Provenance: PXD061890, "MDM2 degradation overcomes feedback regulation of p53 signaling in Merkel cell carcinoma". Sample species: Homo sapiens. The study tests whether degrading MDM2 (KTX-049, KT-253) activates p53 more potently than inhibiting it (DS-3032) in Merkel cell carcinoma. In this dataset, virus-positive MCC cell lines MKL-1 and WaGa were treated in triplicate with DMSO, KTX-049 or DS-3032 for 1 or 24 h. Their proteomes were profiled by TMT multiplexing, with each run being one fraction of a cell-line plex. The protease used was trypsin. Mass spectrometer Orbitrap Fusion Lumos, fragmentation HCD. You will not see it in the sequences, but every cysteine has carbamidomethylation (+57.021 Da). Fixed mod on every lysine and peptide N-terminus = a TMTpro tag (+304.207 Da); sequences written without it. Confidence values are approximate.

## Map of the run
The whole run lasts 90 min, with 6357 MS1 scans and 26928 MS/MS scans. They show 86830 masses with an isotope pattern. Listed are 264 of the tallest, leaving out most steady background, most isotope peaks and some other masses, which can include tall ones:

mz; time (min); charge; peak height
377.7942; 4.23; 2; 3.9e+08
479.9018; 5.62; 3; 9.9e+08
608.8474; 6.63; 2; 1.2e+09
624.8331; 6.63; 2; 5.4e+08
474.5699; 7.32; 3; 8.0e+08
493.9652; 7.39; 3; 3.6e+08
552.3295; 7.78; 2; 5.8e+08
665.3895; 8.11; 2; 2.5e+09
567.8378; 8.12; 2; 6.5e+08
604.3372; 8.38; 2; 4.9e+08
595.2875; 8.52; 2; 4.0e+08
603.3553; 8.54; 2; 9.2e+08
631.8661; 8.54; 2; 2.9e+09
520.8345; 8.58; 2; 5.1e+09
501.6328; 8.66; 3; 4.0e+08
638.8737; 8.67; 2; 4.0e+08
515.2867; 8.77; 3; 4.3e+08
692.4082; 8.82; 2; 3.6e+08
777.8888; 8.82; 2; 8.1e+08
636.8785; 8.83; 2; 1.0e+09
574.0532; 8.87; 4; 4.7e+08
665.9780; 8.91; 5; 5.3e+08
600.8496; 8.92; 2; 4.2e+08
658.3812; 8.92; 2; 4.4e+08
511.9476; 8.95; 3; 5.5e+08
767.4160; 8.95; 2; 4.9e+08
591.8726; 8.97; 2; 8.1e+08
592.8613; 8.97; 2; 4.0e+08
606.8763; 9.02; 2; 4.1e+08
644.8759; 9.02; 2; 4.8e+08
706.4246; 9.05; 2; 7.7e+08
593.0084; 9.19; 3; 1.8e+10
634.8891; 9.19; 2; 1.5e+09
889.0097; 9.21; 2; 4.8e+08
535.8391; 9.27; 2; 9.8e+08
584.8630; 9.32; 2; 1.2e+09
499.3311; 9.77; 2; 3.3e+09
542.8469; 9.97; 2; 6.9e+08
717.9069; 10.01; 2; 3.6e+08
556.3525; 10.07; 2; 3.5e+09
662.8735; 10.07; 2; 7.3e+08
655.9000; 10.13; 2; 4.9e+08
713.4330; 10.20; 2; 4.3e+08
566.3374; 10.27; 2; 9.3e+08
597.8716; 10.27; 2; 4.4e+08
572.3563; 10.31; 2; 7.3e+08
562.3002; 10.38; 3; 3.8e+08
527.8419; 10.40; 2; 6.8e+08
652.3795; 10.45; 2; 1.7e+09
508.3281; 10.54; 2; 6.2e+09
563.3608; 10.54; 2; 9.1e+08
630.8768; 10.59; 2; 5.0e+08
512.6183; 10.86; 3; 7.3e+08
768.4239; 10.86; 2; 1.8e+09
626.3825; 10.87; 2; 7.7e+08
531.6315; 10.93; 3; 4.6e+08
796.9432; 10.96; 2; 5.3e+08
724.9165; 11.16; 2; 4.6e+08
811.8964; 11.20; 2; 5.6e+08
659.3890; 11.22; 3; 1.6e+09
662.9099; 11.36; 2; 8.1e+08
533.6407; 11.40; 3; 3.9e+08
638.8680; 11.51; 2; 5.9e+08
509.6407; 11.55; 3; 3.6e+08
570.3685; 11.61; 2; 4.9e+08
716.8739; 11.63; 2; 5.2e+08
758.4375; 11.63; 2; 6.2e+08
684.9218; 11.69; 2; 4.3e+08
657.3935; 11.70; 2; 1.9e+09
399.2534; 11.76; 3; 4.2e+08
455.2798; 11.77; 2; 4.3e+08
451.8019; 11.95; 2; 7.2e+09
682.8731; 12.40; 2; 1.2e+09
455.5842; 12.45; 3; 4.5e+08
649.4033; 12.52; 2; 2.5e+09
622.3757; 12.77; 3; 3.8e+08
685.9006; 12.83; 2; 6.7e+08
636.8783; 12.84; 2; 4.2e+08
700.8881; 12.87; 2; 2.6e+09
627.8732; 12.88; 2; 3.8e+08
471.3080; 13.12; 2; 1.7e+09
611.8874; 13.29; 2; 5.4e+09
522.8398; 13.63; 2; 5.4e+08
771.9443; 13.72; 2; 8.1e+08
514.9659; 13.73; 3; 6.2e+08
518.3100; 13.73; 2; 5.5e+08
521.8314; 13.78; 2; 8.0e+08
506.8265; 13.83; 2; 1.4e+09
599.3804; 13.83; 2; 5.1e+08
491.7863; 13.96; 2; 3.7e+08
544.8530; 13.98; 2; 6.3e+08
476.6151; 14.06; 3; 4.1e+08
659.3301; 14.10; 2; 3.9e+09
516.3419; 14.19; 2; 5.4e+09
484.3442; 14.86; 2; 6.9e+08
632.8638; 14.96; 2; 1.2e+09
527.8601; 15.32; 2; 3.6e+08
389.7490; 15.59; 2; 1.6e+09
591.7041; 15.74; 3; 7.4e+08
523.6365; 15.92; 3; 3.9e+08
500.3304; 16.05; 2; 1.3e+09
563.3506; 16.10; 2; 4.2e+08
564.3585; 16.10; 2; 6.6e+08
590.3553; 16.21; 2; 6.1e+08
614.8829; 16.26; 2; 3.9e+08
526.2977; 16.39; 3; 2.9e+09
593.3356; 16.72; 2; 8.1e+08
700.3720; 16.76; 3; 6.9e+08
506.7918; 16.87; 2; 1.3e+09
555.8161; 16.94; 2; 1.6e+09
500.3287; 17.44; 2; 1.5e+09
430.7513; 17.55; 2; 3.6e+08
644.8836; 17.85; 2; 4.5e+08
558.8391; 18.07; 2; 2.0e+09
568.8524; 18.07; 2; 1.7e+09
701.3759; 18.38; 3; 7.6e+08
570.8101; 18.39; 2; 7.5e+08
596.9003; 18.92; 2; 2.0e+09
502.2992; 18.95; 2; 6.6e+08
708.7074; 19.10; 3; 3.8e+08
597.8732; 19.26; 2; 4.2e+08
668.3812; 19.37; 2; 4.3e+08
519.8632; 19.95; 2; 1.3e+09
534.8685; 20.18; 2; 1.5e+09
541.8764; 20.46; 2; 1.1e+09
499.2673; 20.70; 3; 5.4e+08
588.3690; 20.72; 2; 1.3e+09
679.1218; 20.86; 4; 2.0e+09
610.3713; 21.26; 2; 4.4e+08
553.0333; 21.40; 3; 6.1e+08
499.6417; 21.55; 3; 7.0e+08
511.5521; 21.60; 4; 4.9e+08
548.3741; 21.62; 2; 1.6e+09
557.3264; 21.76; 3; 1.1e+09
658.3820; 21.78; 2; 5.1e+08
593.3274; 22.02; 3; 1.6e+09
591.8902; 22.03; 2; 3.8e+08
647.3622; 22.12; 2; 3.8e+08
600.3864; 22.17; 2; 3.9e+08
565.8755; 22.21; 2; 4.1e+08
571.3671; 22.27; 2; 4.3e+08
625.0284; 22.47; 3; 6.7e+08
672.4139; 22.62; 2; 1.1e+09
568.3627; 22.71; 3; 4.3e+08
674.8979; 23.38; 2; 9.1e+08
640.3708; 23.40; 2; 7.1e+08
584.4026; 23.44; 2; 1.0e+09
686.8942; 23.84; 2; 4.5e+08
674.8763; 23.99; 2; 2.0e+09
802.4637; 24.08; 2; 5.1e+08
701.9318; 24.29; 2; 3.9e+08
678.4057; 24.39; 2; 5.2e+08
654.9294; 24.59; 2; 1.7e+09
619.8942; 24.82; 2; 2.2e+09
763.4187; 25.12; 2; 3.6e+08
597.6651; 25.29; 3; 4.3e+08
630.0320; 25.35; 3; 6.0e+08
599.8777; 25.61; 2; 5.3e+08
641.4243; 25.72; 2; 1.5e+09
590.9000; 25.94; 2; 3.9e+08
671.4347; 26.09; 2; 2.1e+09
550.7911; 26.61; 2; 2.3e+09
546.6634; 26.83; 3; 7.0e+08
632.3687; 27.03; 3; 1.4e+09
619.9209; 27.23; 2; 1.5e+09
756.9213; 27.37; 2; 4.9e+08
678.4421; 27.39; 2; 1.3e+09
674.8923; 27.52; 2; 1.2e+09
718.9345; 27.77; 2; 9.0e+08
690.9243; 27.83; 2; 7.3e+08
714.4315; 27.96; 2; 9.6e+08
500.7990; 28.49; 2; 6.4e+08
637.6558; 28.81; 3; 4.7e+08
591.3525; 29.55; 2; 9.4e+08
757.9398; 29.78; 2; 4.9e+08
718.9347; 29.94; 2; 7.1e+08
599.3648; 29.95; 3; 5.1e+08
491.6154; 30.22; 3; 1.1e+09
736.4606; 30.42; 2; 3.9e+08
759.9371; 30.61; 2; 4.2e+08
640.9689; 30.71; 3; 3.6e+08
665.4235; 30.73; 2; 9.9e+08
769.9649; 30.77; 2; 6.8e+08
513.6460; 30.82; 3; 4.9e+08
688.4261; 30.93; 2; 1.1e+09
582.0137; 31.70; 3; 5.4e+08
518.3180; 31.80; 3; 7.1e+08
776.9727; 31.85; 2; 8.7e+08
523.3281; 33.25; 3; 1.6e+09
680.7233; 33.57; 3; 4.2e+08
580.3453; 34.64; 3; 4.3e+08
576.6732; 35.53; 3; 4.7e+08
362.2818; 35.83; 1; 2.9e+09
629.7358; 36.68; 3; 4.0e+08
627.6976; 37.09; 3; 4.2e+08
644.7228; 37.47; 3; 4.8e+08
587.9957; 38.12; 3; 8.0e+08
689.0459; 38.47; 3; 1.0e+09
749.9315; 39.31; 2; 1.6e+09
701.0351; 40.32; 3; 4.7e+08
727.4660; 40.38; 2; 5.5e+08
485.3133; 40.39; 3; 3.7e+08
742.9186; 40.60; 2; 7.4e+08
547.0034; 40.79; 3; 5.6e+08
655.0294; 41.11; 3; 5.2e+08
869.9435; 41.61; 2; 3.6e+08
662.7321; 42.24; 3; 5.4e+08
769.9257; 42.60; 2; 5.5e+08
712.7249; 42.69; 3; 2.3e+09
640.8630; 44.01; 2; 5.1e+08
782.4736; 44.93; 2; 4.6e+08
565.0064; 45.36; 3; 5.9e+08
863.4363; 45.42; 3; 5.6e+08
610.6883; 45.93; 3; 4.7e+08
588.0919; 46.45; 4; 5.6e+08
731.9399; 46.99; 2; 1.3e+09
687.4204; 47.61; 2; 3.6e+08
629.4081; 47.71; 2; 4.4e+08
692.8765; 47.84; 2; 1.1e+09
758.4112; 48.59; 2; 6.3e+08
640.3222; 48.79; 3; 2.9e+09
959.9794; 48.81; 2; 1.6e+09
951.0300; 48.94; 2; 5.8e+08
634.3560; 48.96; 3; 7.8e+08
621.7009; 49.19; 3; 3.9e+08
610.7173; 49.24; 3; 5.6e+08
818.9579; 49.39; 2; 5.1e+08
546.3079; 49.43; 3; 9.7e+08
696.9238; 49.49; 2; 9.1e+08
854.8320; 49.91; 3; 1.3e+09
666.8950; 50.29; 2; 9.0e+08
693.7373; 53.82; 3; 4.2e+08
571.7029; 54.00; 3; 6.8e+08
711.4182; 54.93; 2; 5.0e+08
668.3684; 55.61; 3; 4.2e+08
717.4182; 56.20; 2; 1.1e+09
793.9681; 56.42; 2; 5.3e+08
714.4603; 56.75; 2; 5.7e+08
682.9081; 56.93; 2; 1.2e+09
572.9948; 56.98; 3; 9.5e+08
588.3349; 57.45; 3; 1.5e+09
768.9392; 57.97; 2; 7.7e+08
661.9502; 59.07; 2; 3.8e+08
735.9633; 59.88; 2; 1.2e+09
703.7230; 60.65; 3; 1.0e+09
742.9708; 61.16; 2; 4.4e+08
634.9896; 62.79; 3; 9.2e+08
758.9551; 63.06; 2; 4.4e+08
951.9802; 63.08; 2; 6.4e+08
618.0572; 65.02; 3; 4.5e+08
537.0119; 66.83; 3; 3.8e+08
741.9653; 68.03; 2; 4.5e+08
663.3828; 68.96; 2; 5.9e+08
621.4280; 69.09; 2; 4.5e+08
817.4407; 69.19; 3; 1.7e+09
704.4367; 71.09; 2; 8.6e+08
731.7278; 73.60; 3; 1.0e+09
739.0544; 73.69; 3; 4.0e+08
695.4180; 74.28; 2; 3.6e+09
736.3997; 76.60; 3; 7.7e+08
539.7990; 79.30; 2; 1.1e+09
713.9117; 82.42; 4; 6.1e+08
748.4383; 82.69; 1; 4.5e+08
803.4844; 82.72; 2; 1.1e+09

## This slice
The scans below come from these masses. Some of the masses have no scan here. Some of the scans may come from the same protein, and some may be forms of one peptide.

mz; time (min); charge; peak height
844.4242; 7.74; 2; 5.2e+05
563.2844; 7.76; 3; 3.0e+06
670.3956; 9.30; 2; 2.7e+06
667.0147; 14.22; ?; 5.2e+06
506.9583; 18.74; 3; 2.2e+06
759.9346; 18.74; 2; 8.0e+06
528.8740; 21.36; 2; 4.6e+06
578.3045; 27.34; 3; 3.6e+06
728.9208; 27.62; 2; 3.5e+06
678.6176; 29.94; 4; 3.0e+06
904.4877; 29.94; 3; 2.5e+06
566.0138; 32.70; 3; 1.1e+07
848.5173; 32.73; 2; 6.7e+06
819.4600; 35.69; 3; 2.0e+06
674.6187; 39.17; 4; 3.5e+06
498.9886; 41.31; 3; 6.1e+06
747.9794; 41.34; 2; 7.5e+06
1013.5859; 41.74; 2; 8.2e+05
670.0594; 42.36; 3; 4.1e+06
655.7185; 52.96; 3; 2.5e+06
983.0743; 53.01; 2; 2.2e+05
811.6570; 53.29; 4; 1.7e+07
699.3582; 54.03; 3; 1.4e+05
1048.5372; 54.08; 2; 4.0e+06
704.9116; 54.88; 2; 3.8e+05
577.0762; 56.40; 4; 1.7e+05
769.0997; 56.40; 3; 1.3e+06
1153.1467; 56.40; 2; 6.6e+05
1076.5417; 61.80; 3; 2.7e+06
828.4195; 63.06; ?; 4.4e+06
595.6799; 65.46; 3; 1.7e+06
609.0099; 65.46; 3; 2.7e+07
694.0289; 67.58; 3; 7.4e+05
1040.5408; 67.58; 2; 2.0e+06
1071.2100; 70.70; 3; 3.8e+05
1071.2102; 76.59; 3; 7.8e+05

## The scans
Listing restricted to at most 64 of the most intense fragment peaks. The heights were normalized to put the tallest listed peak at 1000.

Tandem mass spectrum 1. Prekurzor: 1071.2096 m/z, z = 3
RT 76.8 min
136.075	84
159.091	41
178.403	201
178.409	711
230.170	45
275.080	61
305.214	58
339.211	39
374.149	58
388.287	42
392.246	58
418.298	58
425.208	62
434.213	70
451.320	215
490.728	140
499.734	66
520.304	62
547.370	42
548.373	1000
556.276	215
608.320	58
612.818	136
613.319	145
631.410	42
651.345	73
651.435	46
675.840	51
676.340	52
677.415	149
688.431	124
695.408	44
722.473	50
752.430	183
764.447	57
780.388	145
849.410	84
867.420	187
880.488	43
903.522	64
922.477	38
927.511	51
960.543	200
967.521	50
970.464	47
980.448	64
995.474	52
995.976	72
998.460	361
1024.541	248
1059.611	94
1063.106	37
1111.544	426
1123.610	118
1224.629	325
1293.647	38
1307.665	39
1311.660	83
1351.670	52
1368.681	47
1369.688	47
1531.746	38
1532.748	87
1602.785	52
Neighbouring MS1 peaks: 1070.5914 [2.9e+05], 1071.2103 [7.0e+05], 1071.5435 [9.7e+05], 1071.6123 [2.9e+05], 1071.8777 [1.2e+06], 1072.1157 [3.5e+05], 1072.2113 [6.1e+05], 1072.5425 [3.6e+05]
Identified fragments: {"451.320": "y1 +K", "548.373": "y2 +P", "695.408": "y3 +M[Oxidation]", "752.430": "y4 +G", "880.488": "y5 +Q", "967.521": "y6 +S", "1024.541": "y7 +G", "1123.610": "y8 +V", "922.477": "y14++", "392.246": "b1 +S", "520.304": "b2 +Q", "651.345": "b3 +M", "780.388": "b4 +E", "867.420": "b5 +S", "998.460": "b6 +M", "1111.544": "b7 +L", "1224.629": "b8 +I", "1311.660": "b9 +S", "1368.681": "b10 +G", "1531.746": "b11 +Y", "1602.785": "b12 +A", "631.410": "y3-CH4SO", "688.431": "y4-CH4SO", "903.522": "y6-CH4SO", "960.543": "y7-CH4SO", "1059.611": "y8-CH4SO", "849.410": "b5-H2O", "980.448": "b6-H2O", "1293.647": "b9-H2O", "970.464": "a6", "275.080": "int(NC)", "374.149": "int(NCV)", "136.075": "Imm-Y", "305.214": "whole tag", "1369.688": "b10 iso1"}
Sequence: SQMESMLISGYALNCVVGSQGM[Oxidation]PK (prob. 99%)

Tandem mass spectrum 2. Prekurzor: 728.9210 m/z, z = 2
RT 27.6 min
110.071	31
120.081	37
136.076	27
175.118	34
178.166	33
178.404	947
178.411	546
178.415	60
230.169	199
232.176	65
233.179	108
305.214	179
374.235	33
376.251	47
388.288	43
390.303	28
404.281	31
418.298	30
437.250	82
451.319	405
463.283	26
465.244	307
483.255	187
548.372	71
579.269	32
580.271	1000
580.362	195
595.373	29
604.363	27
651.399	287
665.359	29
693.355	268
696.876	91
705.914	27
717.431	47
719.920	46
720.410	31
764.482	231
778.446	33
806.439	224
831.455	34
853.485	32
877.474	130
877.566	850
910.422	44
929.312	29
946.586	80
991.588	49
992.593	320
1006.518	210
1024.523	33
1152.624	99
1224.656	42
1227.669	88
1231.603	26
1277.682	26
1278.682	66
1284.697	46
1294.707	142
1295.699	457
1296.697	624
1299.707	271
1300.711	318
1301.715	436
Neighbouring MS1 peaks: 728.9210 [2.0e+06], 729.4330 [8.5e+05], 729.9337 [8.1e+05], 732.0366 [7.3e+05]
Identified fragments: {"451.319": "y1 +K", "580.362": "y2 +E", "651.399": "y3 +A", "764.482": "y4 +L", "877.566": "y5 +L", "992.593": "y6 +N[Deamidated]", "465.244": "b1 +C", "580.271": "b2 +N[Deamidated]", "693.355": "b3 +L", "806.439": "b4 +L", "877.474": "b5 +A", "1006.518": "b6 +E", "374.235": "y4-NH3++", "437.250": "a1", "665.359": "a3", "778.446": "a4", "719.920": "parent-H2O++", "720.410": "parent-NH3++", "305.214": "whole tag"}
Sequence: CN[Deamidated]LLAEK (prob. 99%)

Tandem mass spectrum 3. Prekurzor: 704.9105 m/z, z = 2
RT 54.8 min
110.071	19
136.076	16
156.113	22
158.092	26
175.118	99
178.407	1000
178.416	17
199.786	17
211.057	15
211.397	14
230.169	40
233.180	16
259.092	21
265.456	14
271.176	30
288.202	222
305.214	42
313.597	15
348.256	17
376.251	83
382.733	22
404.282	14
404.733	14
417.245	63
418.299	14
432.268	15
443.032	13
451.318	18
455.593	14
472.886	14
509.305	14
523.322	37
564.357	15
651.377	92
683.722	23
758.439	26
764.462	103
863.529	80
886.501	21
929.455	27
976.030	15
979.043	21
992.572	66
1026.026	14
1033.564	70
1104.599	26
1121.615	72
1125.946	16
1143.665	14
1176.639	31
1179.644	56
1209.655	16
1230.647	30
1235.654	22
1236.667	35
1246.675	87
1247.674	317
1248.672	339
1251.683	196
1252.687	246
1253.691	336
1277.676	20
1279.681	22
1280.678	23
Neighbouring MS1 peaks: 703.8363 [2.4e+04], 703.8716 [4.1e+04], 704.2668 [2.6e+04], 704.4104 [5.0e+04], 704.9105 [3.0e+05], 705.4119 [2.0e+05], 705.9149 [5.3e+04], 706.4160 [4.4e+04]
Identified fragments: {"175.118": "y1 +R", "288.202": "y2 +I", "417.245": "y3 +E", "758.439": "y6 +LVE", "886.501": "y7 +Q", "1033.564": "y8 +F", "376.251": "b1 +A", "523.322": "b2 +F", "651.377": "b3 +Q", "764.462": "b4 +L", "863.529": "b5 +V", "992.572": "b6 +E", "1121.615": "b7 +E", "158.092": "y1-NH3", "271.176": "y2-NH3", "348.256": "a1", "305.214": "whole tag"}
Sequence: AFQLVEEIR (prob. 99%)

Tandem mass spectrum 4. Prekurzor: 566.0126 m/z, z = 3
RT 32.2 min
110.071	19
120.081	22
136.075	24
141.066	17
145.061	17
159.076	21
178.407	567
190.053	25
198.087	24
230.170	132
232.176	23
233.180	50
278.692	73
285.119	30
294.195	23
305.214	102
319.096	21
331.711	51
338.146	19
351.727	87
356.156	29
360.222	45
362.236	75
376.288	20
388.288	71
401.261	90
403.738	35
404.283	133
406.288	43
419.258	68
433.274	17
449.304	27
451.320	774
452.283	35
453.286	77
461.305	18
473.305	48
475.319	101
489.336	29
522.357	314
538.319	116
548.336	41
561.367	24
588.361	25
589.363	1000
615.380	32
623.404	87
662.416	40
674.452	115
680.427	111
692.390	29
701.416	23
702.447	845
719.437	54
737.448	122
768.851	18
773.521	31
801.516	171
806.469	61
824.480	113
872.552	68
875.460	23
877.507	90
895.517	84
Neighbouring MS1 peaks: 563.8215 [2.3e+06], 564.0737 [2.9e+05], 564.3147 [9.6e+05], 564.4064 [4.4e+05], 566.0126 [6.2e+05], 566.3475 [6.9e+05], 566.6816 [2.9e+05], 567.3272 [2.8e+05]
Identified fragments: {"451.320": "y1 +K", "522.357": "y2 +A", "623.404": "y3 +T", "680.427": "y4 +G", "737.448": "y5 +G", "824.480": "y6 +S", "895.517": "y7 +A", "362.236": "b1 +G", "475.319": "b2 +L", "589.363": "b3 +N", "702.447": "b4 +L", "801.516": "b5 +V", "872.552": "b6 +A", "662.416": "y4-H2O", "331.711": "y4-H2O++", "719.437": "y5-H2O", "360.222": "y5-H2O++", "806.469": "y6-H2O", "403.738": "y6-H2O++", "877.507": "y7-H2O", "561.367": "a3", "674.452": "a4", "773.521": "a5", "141.066": "int(AS-H2O)", "145.061": "int(SG)", "159.076": "int(AS)", "305.214": "whole tag"}
Sequence: GLNLVASGGTAK (prob. 99%)

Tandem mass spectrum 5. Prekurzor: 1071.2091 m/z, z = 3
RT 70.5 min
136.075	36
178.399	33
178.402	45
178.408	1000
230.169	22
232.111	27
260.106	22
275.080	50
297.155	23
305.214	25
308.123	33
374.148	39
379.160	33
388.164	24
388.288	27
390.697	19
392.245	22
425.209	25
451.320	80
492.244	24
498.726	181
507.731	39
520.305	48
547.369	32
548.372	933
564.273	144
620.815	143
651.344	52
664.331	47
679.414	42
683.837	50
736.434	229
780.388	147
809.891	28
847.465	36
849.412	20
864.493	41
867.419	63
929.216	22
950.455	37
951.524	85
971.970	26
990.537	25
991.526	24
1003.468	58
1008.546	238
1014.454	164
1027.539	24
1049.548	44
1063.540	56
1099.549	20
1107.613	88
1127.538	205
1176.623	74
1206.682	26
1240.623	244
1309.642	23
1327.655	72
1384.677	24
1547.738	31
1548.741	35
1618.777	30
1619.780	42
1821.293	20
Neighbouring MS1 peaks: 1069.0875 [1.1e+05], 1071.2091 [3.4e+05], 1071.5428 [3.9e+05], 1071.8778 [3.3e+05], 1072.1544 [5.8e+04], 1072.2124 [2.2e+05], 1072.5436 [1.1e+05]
Same precursor as scan 1, but 6 min earlier. A modification may sit on another residue here, which would move the fragments between the two sites. Recurring here: scan 1's b1, b2, b3, b4, b5, y1 and y2.
Identified fragments: {"451.320": "y1 +K", "548.372": "y2 +P", "679.414": "y3 +M", "736.434": "y4 +G", "864.493": "y5 +Q", "951.524": "y6 +S", "1008.546": "y7 +G", "1107.613": "y8 +V", "1206.682": "y9 +V", "392.245": "b1 +S", "520.305": "b2 +Q", "651.344": "b3 +M", "780.388": "b4 +E", "867.419": "b5 +S", "1014.454": "b6 +M[Oxidation]", "1127.538": "b7 +L", "1240.623": "b8 +I", "1327.655": "b9 +S", "1384.677": "b10 +G", "1547.738": "b11 +Y", "1618.777": "b12 +A", "847.465": "y5-NH3", "990.537": "y7-H2O", "991.526": "y7-NH3", "849.412": "b5-H2O", "950.455": "b6-CH4SO", "1063.540": "b7-CH4SO", "1176.623": "b8-CH4SO", "1309.642": "b9-H2O", "1099.549": "a7", "232.111": "int(QM-CO)", "260.106": "int(QM)", "275.080": "int(NC)", "308.123": "int(SGY)", "374.148": "int(NCV)", "379.160": "int(SGYA)", "388.164": "int(LNC)", "136.075": "Imm-Y", "305.214": "whole tag", "1548.741": "b11 iso1", "1619.780": "b12 iso1"}
Sequence: SQMESM[Oxidation]LISGYALNCVVGSQGMPK (prob. 99%)

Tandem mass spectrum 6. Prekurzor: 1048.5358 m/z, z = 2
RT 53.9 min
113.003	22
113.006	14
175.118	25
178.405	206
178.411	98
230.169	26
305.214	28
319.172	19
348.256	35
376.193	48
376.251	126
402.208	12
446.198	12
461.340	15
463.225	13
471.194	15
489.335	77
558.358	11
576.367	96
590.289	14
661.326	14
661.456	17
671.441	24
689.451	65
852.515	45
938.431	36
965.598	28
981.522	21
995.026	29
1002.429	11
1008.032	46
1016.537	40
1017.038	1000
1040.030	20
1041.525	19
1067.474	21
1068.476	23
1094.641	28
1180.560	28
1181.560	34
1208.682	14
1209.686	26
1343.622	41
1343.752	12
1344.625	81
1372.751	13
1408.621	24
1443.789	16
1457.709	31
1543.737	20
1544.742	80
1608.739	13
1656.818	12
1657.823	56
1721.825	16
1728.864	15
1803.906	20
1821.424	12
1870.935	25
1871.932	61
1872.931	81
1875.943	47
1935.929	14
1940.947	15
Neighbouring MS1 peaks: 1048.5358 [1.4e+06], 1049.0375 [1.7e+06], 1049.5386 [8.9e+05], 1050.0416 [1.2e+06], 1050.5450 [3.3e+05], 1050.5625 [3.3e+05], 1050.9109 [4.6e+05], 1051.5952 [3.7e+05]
Identified fragments: {"175.118": "y1 +R", "319.172": "y3 +GS", "1002.429": "y9", "376.251": "b1 +A", "489.335": "b2 +L", "576.367": "b3 +S", "689.451": "b4 +I", "852.515": "b5 +Y", "965.598": "b6 +L", "1094.641": "b7 +E", "1208.682": "b8 +N", "402.208": "y4-CH4SO", "590.289": "y6-CH4SO", "661.326": "y7-CH4SO", "938.431": "y9-CH4SO", "1067.474": "y10-CH4SO", "1180.560": "y11-CH4SO", "1343.622": "y12-CH4SO", "1543.737": "y14-CH4SO", "1656.818": "y15-CH4SO", "558.358": "b3-H2O", "671.441": "b4-H2O", "348.256": "a1", "461.340": "a2", "661.456": "a4", "1016.537": "parent-CH4SO++", "1040.030": "parent-NH3++", "305.214": "whole tag", "1068.476": "y10-CH4SO iso1", "1181.560": "y11-CH4SO iso1"}
Sequence: ALSIYLENYATSM[Oxidation]GSR (prob. 99%)

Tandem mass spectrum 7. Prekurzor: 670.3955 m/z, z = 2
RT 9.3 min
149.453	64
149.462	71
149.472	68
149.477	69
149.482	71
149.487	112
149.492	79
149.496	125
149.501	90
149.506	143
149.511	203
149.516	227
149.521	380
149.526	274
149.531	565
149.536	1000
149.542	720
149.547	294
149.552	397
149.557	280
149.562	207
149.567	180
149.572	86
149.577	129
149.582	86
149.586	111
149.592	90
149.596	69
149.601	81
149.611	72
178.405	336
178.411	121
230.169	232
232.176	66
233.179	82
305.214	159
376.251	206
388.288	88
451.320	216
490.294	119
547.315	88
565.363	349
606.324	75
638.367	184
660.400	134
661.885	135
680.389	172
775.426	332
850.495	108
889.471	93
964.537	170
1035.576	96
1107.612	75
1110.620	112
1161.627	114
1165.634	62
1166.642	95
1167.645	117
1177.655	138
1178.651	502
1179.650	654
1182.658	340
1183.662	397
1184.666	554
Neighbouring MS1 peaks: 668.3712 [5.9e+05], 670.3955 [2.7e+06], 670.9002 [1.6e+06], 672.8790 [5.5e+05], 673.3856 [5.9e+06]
Identified fragments: {"451.320": "y1 +K", "565.363": "y2 +N", "680.389": "y3 +D", "850.495": "y5 +GL", "964.537": "y6 +N", "376.251": "b1 +A", "490.294": "b2 +N", "547.315": "b3 +G", "660.400": "b4 +L", "775.426": "b5 +D", "889.471": "b6 +N", "661.885": "parent-NH3++", "305.214": "whole tag"}
Sequence: ANGLDNK (prob. 99%)

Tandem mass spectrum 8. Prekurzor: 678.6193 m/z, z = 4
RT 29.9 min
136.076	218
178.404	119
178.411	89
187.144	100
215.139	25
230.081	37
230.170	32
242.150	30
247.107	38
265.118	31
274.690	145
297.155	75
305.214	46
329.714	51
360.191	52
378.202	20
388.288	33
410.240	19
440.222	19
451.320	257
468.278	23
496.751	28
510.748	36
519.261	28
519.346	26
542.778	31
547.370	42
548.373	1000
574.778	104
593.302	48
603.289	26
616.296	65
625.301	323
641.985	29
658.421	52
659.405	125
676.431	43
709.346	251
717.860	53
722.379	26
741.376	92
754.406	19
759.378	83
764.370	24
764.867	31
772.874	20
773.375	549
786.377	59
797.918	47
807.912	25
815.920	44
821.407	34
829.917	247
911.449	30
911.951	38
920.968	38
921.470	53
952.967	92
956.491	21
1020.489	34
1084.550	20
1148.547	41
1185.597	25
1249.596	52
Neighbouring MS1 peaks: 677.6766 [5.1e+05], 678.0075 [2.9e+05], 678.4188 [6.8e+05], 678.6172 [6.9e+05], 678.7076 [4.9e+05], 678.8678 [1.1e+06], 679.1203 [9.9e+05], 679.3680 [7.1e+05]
Identified fragments: {"451.320": "y1 +K", "548.373": "y2 +P", "274.690": "y2++", "676.431": "y3 +Q", "468.278": "b1 +Y", "786.377": "b4 +GM[Oxidation]N", "1020.489": "b6 +PH", "510.748": "b6++", "1148.547": "b7 +Q", "574.778": "b7++", "1249.596": "b8 +T", "625.301": "b8++", "709.346": "b10++ +PA", "773.375": "b11++ +Q", "829.917": "b12++ +L", "911.449": "b13++ +Y", "658.421": "y3-H2O", "659.405": "y3-NH3", "722.379": "b4-CH4SO", "956.491": "b6-CH4SO", "1084.550": "b7-CH4SO", "1185.597": "b8-CH4SO", "616.296": "b8-H2O++", "764.370": "b11-H2O++", "764.867": "b11-NH3++", "821.407": "b12-NH3++", "952.967": "b14-H2O++", "187.144": "int(TL-CO)", "215.139": "int(TL)", "242.150": "int(QL)", "247.107": "int(YT-H2O)", "265.118": "int(YT)", "297.155": "int(PAQ)", "360.191": "int(LYT-H2O)", "378.202": "int(LYT)", "410.240": "int(PAQL)", "136.076": "Imm-Y", "305.214": "whole tag", "911.951": "b13++ iso1"}
Sequence: YGM[Oxidation]NPHQTPAQLYTLQPK (prob. 99%)

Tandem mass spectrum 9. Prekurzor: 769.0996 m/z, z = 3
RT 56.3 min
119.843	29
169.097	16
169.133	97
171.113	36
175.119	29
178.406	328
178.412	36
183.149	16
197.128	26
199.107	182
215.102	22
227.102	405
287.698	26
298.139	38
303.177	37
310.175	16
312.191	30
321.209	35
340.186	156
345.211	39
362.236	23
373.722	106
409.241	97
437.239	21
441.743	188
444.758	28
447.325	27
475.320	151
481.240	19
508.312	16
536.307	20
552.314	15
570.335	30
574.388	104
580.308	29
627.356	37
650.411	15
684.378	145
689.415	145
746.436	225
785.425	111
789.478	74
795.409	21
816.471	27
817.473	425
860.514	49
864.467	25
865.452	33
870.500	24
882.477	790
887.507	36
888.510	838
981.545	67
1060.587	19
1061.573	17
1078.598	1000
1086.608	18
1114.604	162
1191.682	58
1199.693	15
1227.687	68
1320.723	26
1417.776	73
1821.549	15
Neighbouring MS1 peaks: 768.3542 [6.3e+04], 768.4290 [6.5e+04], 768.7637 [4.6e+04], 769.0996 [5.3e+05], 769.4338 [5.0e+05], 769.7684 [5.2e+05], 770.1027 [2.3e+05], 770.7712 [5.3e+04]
Identified fragments: {"175.119": "y1 +R", "303.177": "y3 +GA", "570.335": "y6 +PAV", "627.356": "y7 +G", "684.378": "y8 +G", "785.425": "y9 +T", "882.477": "y10 +P", "441.743": "y10++", "981.545": "y11 +V", "1078.598": "y12 +P", "1191.682": "y13 +L", "1320.723": "y14 +E", "1417.776": "y15 +P", "362.236": "b1 +G", "475.320": "b2 +I", "574.388": "b3 +V", "689.415": "b4 +N[Deamidated]", "746.436": "b5 +G", "817.473": "b6 +A", "888.510": "b7 +A", "1114.604": "b9 +PE", "1227.687": "b10 +L", "864.467": "y10-H2O", "865.452": "y10-NH3", "1060.587": "y12-H2O", "1061.573": "y12-NH3", "870.500": "b7-H2O", "447.325": "a2", "789.478": "a6", "860.514": "a7", "1086.608": "a9", "1199.693": "a10", "169.097": "int(AP)", "169.133": "int(PV-CO)", "171.113": "int(AV)", "197.128": "int(PV)", "199.107": "int(PT)", "215.102": "int(VN[Deamidated])", "227.102": "int(PE)", "298.139": "int(APE)", "340.186": "int(PEL)", "437.239": "int(PELP)", "481.240": "int(PTGGPA)", "536.307": "int(PELPV)"}
Sequence: GIVN[Deamidated]GAAPELPVPTGGPAVGAR (prob. 99%)

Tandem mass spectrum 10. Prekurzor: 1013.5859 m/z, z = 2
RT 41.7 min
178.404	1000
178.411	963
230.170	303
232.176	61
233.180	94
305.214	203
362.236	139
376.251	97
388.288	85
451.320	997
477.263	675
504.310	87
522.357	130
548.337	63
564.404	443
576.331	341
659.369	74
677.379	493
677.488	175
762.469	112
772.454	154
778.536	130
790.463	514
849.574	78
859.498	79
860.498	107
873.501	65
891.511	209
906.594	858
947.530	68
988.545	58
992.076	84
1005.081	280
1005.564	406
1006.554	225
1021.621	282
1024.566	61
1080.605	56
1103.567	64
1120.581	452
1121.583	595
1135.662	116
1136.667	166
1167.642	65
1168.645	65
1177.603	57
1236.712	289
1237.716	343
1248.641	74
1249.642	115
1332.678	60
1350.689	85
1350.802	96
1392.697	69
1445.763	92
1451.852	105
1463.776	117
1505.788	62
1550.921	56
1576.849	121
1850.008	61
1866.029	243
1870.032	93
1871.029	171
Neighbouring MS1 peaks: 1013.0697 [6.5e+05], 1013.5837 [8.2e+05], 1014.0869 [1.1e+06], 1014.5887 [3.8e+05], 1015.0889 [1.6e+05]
Identified fragments: {"451.320": "y1 +K", "564.404": "y2 +L", "677.488": "y3 +I", "778.536": "y4 +T", "849.574": "y5 +A", "906.594": "y6 +G", "1021.621": "y7 +D", "1135.662": "y8 +N", "1236.712": "y9 +T", "362.236": "b1 +G", "477.263": "b2 +D", "576.331": "b3 +V", "677.379": "b4 +T", "790.463": "b5 +I", "891.511": "b6 +T", "1120.581": "b8 +ND", "1177.603": "b9 +G", "1248.641": "b10 +A", "659.369": "b4-H2O", "772.454": "b5-H2O", "873.501": "b6-H2O", "548.337": "a3", "762.469": "a5", "1005.081": "parent-NH3++", "305.214": "whole tag", "1121.583": "b8 iso1", "1237.716": "y9 iso1"}
Sequence: GDVTITNDGATILK (prob. 99%)

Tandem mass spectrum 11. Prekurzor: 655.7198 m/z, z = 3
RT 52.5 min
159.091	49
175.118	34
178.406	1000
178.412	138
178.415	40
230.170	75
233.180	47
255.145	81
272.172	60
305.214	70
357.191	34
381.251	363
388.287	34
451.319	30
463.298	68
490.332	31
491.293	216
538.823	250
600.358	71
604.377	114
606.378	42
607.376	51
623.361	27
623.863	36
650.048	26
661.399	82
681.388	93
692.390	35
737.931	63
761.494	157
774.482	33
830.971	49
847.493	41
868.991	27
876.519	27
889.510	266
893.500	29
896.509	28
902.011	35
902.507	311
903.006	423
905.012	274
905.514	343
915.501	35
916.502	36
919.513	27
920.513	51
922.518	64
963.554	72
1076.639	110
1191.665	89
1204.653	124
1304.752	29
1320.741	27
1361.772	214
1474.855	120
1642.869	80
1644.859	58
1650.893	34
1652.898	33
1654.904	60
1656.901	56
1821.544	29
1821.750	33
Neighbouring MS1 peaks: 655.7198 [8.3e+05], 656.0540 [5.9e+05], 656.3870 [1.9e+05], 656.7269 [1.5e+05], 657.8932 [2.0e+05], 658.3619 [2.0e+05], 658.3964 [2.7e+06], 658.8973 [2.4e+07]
Identified fragments: {"175.118": "y1 +R", "272.172": "y2 +P", "761.494": "y4 +GK", "381.251": "y4++", "876.519": "y5 +N[Deamidated]", "963.554": "y6 +S", "1076.639": "y7 +L", "538.823": "y7++", "1191.665": "y8 +D", "1304.752": "y9 +L", "1361.772": "y10 +G", "681.388": "y10++", "1474.855": "y11 +I", "737.931": "y11++", "491.293": "b1 +W", "604.377": "b2 +I", "661.399": "b3 +G", "774.482": "b4 +L", "889.510": "b5 +D", "1204.653": "b8 +LSN[Deamidated]", "847.493": "b10++ +GK", "255.145": "y2-NH3", "463.298": "a1", "650.048": "parent-NH3+++", "490.332": "int(GK)", "692.390": "int(SN[Deamidated]GK)", "159.091": "Imm-W", "305.214": "whole tag"}
Sequence: WIGLDLSN[Deamidated]GKPR (prob. 99%)

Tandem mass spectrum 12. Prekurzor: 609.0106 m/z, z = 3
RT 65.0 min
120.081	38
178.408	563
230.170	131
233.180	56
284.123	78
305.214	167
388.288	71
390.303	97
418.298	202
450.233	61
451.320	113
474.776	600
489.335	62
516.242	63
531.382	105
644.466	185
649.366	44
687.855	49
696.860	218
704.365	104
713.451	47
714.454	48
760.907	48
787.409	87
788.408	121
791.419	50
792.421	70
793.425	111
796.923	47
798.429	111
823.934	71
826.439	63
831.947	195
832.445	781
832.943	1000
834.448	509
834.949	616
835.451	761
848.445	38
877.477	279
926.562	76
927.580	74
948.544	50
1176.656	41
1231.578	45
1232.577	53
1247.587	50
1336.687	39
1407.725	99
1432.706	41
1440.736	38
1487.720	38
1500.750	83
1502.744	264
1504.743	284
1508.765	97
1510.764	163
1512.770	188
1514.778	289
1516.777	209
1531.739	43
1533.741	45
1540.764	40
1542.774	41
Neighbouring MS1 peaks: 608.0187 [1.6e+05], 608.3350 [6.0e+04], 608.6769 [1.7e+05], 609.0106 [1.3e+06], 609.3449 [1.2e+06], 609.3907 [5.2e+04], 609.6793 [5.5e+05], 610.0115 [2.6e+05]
Identified fragments: -
Sequence: unknown

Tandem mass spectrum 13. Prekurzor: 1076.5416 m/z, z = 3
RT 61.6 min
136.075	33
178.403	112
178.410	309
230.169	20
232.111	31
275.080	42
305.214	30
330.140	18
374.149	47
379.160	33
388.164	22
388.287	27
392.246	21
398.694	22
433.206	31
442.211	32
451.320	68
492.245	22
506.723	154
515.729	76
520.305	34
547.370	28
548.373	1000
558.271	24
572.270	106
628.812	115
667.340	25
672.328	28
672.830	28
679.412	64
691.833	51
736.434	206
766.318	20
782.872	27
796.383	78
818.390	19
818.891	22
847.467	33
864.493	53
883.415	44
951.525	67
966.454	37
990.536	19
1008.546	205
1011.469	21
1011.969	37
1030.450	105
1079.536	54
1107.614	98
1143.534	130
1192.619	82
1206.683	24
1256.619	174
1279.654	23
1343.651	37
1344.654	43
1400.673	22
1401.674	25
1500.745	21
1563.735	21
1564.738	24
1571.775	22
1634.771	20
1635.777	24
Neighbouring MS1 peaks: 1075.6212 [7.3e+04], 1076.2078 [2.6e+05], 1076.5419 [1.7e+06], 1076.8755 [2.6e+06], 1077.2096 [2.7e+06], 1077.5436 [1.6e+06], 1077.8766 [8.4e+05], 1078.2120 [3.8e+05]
Compared with scan 1, the neutral mass is about 16.00 Da heavier. The peaks in common include scan 1's b1, b2, y1 and y2. Shifted by that mass: that scan's b3 to 667.340, b4 to 796.383, b5 to 883.415.
Identified fragments: {"451.320": "y1 +K", "548.373": "y2 +P", "679.412": "y3 +M", "736.434": "y4 +G", "864.493": "y5 +Q", "951.525": "y6 +S", "1008.546": "y7 +G", "1107.614": "y8 +V", "1206.683": "y9 +V", "392.246": "b1 +S", "520.305": "b2 +Q", "667.340": "b3 +M[Oxidation]", "796.383": "b4 +E", "883.415": "b5 +S", "1030.450": "b6 +M[Oxidation]", "1143.534": "b7 +L", "1256.619": "b8 +I", "1343.651": "b9 +S", "1400.673": "b10 +G", "1563.735": "b11 +Y", "1634.771": "b12 +A", "847.467": "y5-NH3", "990.536": "y7-H2O", "966.454": "b6-CH4SO", "1079.536": "b7-CH4SO", "1192.619": "b8-CH4SO", "1279.654": "b9-CH4SO", "275.080": "int(NC)", "330.140": "int(GSQG)", "374.149": "int(NCV)", "379.160": "int(SGYA)", "388.164": "int(LNC)", "136.075": "Imm-Y", "305.214": "whole tag", "1344.654": "b9 iso1", "1401.674": "b10 iso1", "1564.738": "b11 iso1", "1635.777": "b12 iso1"}
Sequence: SQM[Oxidation]ESM[Oxidation]LISGYALNCVVGSQGMPK (prob. 99%)

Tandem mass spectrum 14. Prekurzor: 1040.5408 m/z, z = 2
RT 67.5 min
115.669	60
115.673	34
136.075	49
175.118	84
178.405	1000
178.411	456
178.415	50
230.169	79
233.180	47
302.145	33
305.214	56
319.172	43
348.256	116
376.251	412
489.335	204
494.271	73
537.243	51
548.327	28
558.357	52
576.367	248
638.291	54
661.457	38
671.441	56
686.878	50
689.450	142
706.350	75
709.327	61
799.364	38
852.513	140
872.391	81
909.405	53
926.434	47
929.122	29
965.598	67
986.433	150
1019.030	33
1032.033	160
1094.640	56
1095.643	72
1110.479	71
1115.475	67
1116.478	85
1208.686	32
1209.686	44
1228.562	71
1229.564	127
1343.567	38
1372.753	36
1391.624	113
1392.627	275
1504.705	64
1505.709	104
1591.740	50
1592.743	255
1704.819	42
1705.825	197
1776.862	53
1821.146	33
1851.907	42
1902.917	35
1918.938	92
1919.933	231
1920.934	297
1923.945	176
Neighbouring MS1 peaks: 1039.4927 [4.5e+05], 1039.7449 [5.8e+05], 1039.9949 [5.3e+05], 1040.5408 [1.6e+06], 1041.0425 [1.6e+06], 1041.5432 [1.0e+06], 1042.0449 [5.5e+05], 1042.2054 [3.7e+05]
Against scan 6, this peptide measures about 15.99 Da lighter. The peaks in common include scan 6's b3, b4, b5, b6, b7, b8, y1 and y3. Shifted by that mass: that scan's y9 to 986.433.
Identified fragments: {"175.118": "y1 +R", "319.172": "y3 +GS", "537.243": "y5 +SM", "638.291": "y6 +T", "709.327": "y7 +A", "872.391": "y8 +Y", "986.433": "y9 +N", "1115.475": "y10 +E", "1228.562": "y11 +L", "1391.624": "y12 +Y", "1504.705": "y13 +I", "1591.740": "y14 +S", "1704.819": "y15 +L", "376.251": "b1 +A", "489.335": "b2 +L", "576.367": "b3 +S", "689.450": "b4 +I", "852.513": "b5 +Y", "965.598": "b6 +L", "1094.640": "b7 +E", "1208.686": "b8 +N", "302.145": "y3-NH3", "558.357": "b3-H2O", "671.441": "b4-H2O", "348.256": "a1", "661.457": "a4", "1032.033": "parent-NH3++", "136.075": "Imm-Y", "305.214": "whole tag", "1095.643": "b7 iso1", "1116.478": "y10 iso1", "1209.686": "b8 iso1", "1505.709": "y13 iso1"}
Sequence: ALSIYLENYATSMGSR (prob. 99%)

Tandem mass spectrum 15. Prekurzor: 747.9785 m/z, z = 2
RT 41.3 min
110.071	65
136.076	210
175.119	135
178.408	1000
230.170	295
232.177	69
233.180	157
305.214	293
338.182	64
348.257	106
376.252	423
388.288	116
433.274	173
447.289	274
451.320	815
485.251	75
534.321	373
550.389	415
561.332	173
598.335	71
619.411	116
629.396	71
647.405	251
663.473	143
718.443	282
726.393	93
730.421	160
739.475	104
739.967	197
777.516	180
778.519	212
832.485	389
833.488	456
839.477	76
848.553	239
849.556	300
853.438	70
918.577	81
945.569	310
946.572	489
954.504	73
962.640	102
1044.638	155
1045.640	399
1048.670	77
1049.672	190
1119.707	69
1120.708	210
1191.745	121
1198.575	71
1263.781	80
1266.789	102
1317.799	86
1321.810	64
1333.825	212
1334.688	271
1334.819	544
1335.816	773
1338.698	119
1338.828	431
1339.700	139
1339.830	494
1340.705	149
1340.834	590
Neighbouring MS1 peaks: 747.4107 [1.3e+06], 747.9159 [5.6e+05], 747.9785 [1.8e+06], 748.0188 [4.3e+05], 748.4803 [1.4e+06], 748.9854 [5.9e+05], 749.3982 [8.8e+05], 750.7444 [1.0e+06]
Identified fragments: {"451.320": "y1 +K", "550.389": "y2 +V", "663.473": "y3 +I", "777.516": "y4 +N", "848.553": "y5 +A", "1048.670": "y7 +SI", "1119.707": "y8 +A", "376.252": "b1 +A", "447.289": "b2 +A", "534.321": "b3 +S", "647.405": "b4 +I", "718.443": "b5 +A", "832.485": "b6 +N", "945.569": "b7 +I", "1044.638": "b8 +V", "629.396": "b4-H2O", "348.257": "a1", "619.411": "a4", "305.214": "whole tag"}
Sequence: AASIANIVK (prob. 99%)

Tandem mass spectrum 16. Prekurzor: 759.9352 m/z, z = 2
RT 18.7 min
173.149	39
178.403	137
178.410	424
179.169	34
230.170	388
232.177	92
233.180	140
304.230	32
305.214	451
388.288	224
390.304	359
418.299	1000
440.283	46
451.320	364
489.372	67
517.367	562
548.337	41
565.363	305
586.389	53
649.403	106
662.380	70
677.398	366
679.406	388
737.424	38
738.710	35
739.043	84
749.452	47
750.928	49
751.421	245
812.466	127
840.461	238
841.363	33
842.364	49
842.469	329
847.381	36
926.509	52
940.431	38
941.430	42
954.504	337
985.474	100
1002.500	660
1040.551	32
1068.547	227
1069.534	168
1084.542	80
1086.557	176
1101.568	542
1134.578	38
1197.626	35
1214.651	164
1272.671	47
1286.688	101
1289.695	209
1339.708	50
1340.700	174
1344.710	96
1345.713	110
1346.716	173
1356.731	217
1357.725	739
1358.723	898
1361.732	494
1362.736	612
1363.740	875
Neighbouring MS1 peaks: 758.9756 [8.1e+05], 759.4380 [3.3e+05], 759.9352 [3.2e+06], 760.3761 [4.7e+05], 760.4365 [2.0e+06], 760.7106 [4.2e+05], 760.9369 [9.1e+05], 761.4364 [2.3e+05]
Identified fragments: {"451.320": "y1 +K", "565.363": "y2 +N", "679.406": "y3 +N", "842.469": "y4 +Y", "1002.500": "y5 +C", "1101.568": "y6 +V", "418.299": "b1 +L", "517.367": "b2 +V", "677.398": "b3 +C", "840.461": "b4 +Y", "954.504": "b5 +N", "1068.547": "b6 +N", "548.337": "y2-NH3", "662.380": "y3-NH3", "985.474": "y5-NH3", "1084.542": "y6-NH3", "390.304": "a1", "489.372": "a2", "649.403": "a3", "812.466": "a4", "926.509": "a5", "1040.551": "a6", "750.928": "parent-H2O++", "751.421": "parent-NH3++", "305.214": "whole tag"}
Sequence: LVCYNNK (prob. 99%)

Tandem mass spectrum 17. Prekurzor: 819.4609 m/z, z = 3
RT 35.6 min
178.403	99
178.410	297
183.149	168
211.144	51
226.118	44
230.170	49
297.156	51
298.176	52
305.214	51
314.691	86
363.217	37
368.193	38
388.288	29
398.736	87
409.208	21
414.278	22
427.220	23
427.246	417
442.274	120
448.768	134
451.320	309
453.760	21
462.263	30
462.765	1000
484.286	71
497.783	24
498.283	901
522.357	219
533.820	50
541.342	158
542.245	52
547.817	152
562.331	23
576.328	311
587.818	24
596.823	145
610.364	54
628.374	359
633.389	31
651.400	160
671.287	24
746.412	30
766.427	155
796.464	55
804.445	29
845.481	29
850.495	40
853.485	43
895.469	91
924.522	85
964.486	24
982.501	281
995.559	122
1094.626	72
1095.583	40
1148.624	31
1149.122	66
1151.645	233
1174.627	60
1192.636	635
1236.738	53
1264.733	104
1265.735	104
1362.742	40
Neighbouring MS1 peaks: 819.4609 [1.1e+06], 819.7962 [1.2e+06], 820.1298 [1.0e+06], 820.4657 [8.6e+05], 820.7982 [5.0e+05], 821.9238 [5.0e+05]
Identified fragments: {"451.320": "y1 +K", "522.357": "y2 +A", "651.400": "y3 +E", "766.427": "y4 +D", "895.469": "y5 +E", "982.501": "y6 +S", "1095.583": "y7 +L", "1192.636": "y8 +P", "596.823": "y8++", "1362.742": "y10 +GI", "442.274": "b1 +H", "541.342": "b2 +V", "628.374": "b3 +S", "314.691": "b3++", "363.217": "b4++ +P", "796.464": "b5 +A", "398.736": "b5++", "853.485": "b6 +G", "427.246": "b6++", "924.522": "b7 +A", "462.765": "b7++", "995.559": "b8 +A", "498.283": "b8++", "1094.626": "b9 +V", "547.817": "b9++", "1151.645": "b10 +G", "576.328": "b10++", "1264.733": "b11 +I", "633.389": "y3-H2O", "964.486": "y6-H2O", "1174.627": "y8-H2O", "587.818": "y8-H2O++", "610.364": "b3-H2O", "453.760": "b7-H2O++", "414.278": "a1", "1236.738": "a11", "183.149": "int(IP-CO)", "211.144": "int(IP)", "226.118": "int(PAG)", "297.156": "int(PAGA)", "298.176": "int(PLS)", "368.193": "int(PAGAA)", "427.220": "int(PLSE)", "542.245": "int(PLSED)", "671.287": "int(PLSEDE)", "305.214": "whole tag", "1265.735": "b11 iso1"}
Sequence: HVSPAGAAVGIPLSEDEAK (prob. 99%)

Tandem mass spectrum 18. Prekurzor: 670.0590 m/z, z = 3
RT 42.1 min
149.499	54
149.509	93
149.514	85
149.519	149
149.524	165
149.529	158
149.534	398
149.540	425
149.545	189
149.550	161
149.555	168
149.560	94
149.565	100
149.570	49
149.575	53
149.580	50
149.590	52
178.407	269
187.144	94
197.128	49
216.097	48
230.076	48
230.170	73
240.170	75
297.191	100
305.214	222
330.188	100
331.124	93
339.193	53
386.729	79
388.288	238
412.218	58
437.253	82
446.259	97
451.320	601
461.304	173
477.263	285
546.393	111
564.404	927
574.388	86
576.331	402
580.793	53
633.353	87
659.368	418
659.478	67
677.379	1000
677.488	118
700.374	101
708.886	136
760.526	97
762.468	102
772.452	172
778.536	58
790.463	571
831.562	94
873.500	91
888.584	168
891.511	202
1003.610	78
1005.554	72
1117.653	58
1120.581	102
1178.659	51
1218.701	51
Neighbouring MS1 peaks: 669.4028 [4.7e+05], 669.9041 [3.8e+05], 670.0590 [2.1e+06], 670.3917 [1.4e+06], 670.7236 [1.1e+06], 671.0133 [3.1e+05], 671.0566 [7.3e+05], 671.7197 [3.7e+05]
Relative to scan 10, this peptide measures about 18.00 Da lighter. Recurring here: that scan's b3, b4, b5, b6, b8, y1, y2 and y3. Shifted by that mass: scan 10's y4 to 760.526, y5 to 831.562, y6 to 888.584, y7 to 1003.610, y8 to 1117.653.
Identified fragments: {"451.320": "y1 +K", "564.404": "y2 +L", "677.488": "y3 +I", "760.526": "y4 +T[Dehydrated]", "831.562": "y5 +A", "888.584": "y6 +G", "1003.610": "y7 +D", "1117.653": "y8 +N", "1218.701": "y9 +T", "477.263": "b2 +GD", "576.331": "b3 +V", "677.379": "b4 +T", "790.463": "b5 +I", "891.511": "b6 +T", "1005.554": "b7 +N", "1120.581": "b8 +D", "546.393": "y2-H2O", "659.478": "y3-H2O", "659.368": "b4-H2O", "772.452": "b5-H2O", "873.500": "b6-H2O", "762.468": "a5", "197.128": "int(T[Dehydrated]I)", "216.097": "int(TN)", "230.076": "int(ND)", "331.124": "int(TND)", "305.214": "whole tag"}
Sequence: GDVTITNDGAT[Dehydrated]ILK (prob. 80%)

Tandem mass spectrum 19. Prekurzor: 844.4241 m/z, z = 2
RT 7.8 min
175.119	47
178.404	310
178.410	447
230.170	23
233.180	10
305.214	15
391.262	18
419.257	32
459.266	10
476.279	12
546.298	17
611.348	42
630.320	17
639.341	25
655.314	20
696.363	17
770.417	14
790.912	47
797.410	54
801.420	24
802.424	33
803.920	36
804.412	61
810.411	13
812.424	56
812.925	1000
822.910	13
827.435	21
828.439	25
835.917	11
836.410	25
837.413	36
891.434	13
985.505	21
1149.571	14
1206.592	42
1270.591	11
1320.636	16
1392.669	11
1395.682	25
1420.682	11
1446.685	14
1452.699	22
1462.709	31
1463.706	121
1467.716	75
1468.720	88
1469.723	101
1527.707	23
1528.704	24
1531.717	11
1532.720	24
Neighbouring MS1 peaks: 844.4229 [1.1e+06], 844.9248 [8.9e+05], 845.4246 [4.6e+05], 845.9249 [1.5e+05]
Identified fragments: {"175.119": "y1 +R", "459.266": "y4 +NAV", "546.298": "y5 +S", "891.434": "y8 +PM[Oxidation]T", "419.257": "b1 +N", "476.279": "b2 +G", "639.341": "b3 +Y", "696.363": "b4 +G", "797.410": "b5 +T", "630.320": "y6-NH3", "827.435": "y8-CH4SO", "985.505": "y10-CH4SO", "391.262": "a1", "611.348": "a3", "812.424": "parent-CH4SO++", "305.214": "whole tag"}
Sequence: NGYGTPM[Oxidation]TSNAVR (prob. 90%)

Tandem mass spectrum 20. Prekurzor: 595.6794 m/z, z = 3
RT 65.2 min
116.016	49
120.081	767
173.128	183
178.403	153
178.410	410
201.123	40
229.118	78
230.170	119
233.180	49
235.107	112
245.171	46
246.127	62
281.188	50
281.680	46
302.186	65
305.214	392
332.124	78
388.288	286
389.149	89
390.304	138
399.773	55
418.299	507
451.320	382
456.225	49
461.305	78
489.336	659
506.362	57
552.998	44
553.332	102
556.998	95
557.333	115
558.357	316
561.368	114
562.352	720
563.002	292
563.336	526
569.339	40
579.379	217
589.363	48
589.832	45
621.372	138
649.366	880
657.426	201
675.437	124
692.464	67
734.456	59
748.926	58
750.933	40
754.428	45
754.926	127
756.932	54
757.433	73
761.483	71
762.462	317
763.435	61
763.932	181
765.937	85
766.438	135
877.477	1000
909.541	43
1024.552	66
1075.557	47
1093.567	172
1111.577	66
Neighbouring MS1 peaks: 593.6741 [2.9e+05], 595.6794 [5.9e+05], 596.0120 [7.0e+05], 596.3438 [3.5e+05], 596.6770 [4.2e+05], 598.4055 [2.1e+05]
Identified fragments: {"451.320": "y1 +K", "579.379": "y2 +Q", "692.464": "y3 +L", "761.483": "y4 +S[Dehydrated]", "418.299": "b1 +I", "489.336": "b2 +A", "649.366": "b3 +C", "877.477": "b5 +LD", "1024.552": "b6 +F", "1093.567": "b7 +S[Dehydrated]", "561.368": "y2-H2O", "562.352": "y2-NH3", "281.680": "y2-NH3++", "675.437": "y3-NH3", "1075.557": "b7-H2O", "390.304": "a1", "621.372": "a3", "201.123": "int(LD-CO)", "229.118": "int(LD)", "332.124": "int(DFS[Dehydrated])", "389.149": "int(CLD)", "120.081": "Imm-F", "305.214": "whole tag"}
Sequence: IACLDFS[Dehydrated]LQK (prob. 90%)

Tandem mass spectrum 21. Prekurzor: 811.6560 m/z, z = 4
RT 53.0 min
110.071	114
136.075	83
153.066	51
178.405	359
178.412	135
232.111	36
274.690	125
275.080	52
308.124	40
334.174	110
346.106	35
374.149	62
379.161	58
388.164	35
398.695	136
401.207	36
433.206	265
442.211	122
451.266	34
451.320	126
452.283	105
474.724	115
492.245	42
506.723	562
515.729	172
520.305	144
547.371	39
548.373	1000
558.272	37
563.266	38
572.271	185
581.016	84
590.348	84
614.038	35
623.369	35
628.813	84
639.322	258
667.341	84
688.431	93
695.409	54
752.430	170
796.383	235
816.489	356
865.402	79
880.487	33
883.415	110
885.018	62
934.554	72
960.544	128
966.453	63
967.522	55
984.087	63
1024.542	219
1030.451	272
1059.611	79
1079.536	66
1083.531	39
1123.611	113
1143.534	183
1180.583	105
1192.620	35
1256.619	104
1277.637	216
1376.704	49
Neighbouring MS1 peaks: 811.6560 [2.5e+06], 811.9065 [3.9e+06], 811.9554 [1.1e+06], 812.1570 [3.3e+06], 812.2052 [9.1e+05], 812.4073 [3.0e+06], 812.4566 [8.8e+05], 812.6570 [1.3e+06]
Identified fragments: {"451.320": "y1 +K", "548.373": "y2 +P", "274.690": "y2++", "695.409": "y3 +M[Oxidation]", "752.430": "y4 +G", "880.487": "y5 +Q", "967.522": "y6 +S", "1024.542": "y7 +G", "1123.611": "y8 +V", "520.305": "b2 +SQ", "1030.451": "b6", "1143.534": "b7 +L", "1256.619": "b8 +I", "688.431": "y4-CH4SO", "816.489": "y5-CH4SO", "960.544": "y7-CH4SO", "1059.611": "y8-CH4SO", "308.124": "int(SGY)", "374.149": "int(NCV)", "379.161": "int(SGYA)", "388.164": "int(LNC)", "136.075": "Imm-Y"}
Sequence: SQM[Dioxidation]ESMLISGYALNCVVGSQGM[Oxidation]PK (prob. 45%) / SQMESM[Dioxidation]LISGYALNCVVGSQGM[Oxidation]PK (prob. 45%)
The site of the modification is ambiguous.

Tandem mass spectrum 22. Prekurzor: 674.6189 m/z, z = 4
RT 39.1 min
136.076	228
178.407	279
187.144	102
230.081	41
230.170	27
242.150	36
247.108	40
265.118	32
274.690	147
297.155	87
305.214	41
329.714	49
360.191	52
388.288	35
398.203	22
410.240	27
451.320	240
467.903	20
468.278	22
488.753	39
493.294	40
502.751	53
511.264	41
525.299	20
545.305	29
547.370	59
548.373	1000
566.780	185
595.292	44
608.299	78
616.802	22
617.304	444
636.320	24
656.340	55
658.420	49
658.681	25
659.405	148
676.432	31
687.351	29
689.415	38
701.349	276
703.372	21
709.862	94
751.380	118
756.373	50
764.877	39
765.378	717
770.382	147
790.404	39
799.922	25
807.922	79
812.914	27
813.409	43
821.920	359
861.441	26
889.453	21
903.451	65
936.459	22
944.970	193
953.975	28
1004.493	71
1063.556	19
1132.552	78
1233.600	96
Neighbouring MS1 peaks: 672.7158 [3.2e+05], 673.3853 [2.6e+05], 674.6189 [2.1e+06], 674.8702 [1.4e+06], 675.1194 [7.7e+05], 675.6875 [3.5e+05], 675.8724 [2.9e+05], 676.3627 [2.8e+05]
Relative to scan 8, this peptide measures about 16.00 Da lighter. Recurring here: that scan's b1, y1, y2, y2++ and y3. Shifted by that mass, divided by the ion's charge: that scan's b4 to 770.382, b6 to 1004.493, b6++ to 502.751, b7 to 1132.552, b7++ to 566.780.
Identified fragments: {"451.320": "y1 +K", "548.373": "y2 +P", "274.690": "y2++", "676.432": "y3 +Q", "468.278": "b1 +Y", "525.299": "b2 +G", "656.340": "b3 +M", "770.382": "b4 +N", "1004.493": "b6 +PH", "502.751": "b6++", "1132.552": "b7 +Q", "566.780": "b7++", "1233.600": "b8 +T", "617.304": "b8++", "701.349": "b10++ +PA", "765.378": "b11++ +Q", "821.920": "b12++ +L", "903.451": "b13++ +Y", "953.975": "b14++ +T", "658.420": "y3-H2O", "659.405": "y3-NH3", "608.299": "b8-H2O++", "756.373": "b11-H2O++", "812.914": "b12-H2O++", "813.409": "b12-NH3++", "944.970": "b14-H2O++", "242.150": "int(QL)", "247.108": "int(YT-H2O)", "265.118": "int(YT)", "297.155": "int(PAQ)", "398.203": "int(QTPA)", "410.240": "int(PAQL)", "136.076": "Imm-Y", "305.214": "whole tag"}
Sequence: YGMNPHQTPAQLYTLQPK (prob. 99%)

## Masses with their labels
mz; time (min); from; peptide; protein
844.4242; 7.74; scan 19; NGYGTPM[Oxidation]TSNAVR; F11R
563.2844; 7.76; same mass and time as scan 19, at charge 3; NGYGTPM[Oxidation]TSNAVR; F11R
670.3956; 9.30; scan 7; ANGLDNK; RPS18
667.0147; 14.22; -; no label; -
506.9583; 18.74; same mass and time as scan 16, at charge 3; LVCYNNK; F11R
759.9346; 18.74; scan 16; LVCYNNK; F11R
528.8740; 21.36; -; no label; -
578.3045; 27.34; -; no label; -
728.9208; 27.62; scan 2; CN[Deamidated]LLAEK; AHSG of Bos taurus, a contaminant
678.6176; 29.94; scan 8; YGM[Oxidation]NPHQTPAQLYTLQPK; ATIC
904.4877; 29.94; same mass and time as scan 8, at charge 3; YGM[Oxidation]NPHQTPAQLYTLQPK; ATIC
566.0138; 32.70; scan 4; GLNLVASGGTAK; ATIC
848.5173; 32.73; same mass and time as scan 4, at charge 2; GLNLVASGGTAK; ATIC
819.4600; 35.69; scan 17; HVSPAGAAVGIPLSEDEAK; ATIC
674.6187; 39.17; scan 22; YGMNPHQTPAQLYTLQPK; ATIC
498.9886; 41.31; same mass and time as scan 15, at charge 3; AASIANIVK; TCP1
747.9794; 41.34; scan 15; AASIANIVK; TCP1
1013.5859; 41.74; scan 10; GDVTITNDGATILK; TCP1 (or a close relative)
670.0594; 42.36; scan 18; GDVTITNDGAT[Dehydrated]ILK (uncertain); TCP1 (or a close relative), if the peptide is right
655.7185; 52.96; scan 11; WIGLDLSN[Deamidated]GKPR; TCP1
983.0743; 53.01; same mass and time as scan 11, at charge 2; WIGLDLSN[Deamidated]GKPR; TCP1
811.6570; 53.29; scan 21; SQM[Dioxidation]ESMLISGYALNCVVGSQGM[Oxidation]PK (site uncertain); TCP1
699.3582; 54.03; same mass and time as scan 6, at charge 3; ALSIYLENYATSM[Oxidation]GSR; TCP1
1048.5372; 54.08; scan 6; ALSIYLENYATSM[Oxidation]GSR; TCP1
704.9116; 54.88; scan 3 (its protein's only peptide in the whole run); AFQLVEEIR; SCAP (rests on one peptide)
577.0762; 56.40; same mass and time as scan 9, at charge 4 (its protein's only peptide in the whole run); GIVN[Deamidated]GAAPELPVPTGGPAVGAR; ATP6V1B2 (rests on one peptide)
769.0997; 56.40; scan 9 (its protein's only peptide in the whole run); GIVN[Deamidated]GAAPELPVPTGGPAVGAR; ATP6V1B2 (rests on one peptide)
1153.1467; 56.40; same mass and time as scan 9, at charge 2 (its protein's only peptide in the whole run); GIVN[Deamidated]GAAPELPVPTGGPAVGAR; ATP6V1B2 (rests on one peptide)
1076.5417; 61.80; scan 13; SQM[Oxidation]ESM[Oxidation]LISGYALNCVVGSQGMPK; TCP1
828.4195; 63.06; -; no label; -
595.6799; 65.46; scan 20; IACLDFS[Dehydrated]LQK; TCP1
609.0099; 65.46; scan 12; no label; -
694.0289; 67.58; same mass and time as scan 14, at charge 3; ALSIYLENYATSMGSR; TCP1
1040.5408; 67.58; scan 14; ALSIYLENYATSMGSR; TCP1
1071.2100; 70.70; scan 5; SQMESM[Oxidation]LISGYALNCVVGSQGMPK; TCP1
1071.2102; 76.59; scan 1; SQMESMLISGYALNCVVGSQGM[Oxidation]PK; TCP1

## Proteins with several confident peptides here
- Scans 1, 5, 6, 10, 11, 13, 14, 15, 20 and 21: 6 peptides of T-complex protein 1 subunit alpha (TCP1, P17987). These scans cover residues 25-33, 50-63, 204-227, 234-243, 418-433 and 485-496 of its 556 residues. 1 of the peptides could also come from a close relative. Scan 18 may belong here too.
- Scans 4, 8, 17 and 22: 3 peptides of Bifunctional purine biosynthesis protein ATIC (ATIC, P31939). These scans cover residues 28-39, 208-225 and 267-285 of its 592 residues.
- Scans 16 and 19: 2 peptides of Junctional adhesion molecule A (F11R, Q9Y624). These scans cover residues 72-78 and 216-228 of its 299 residues.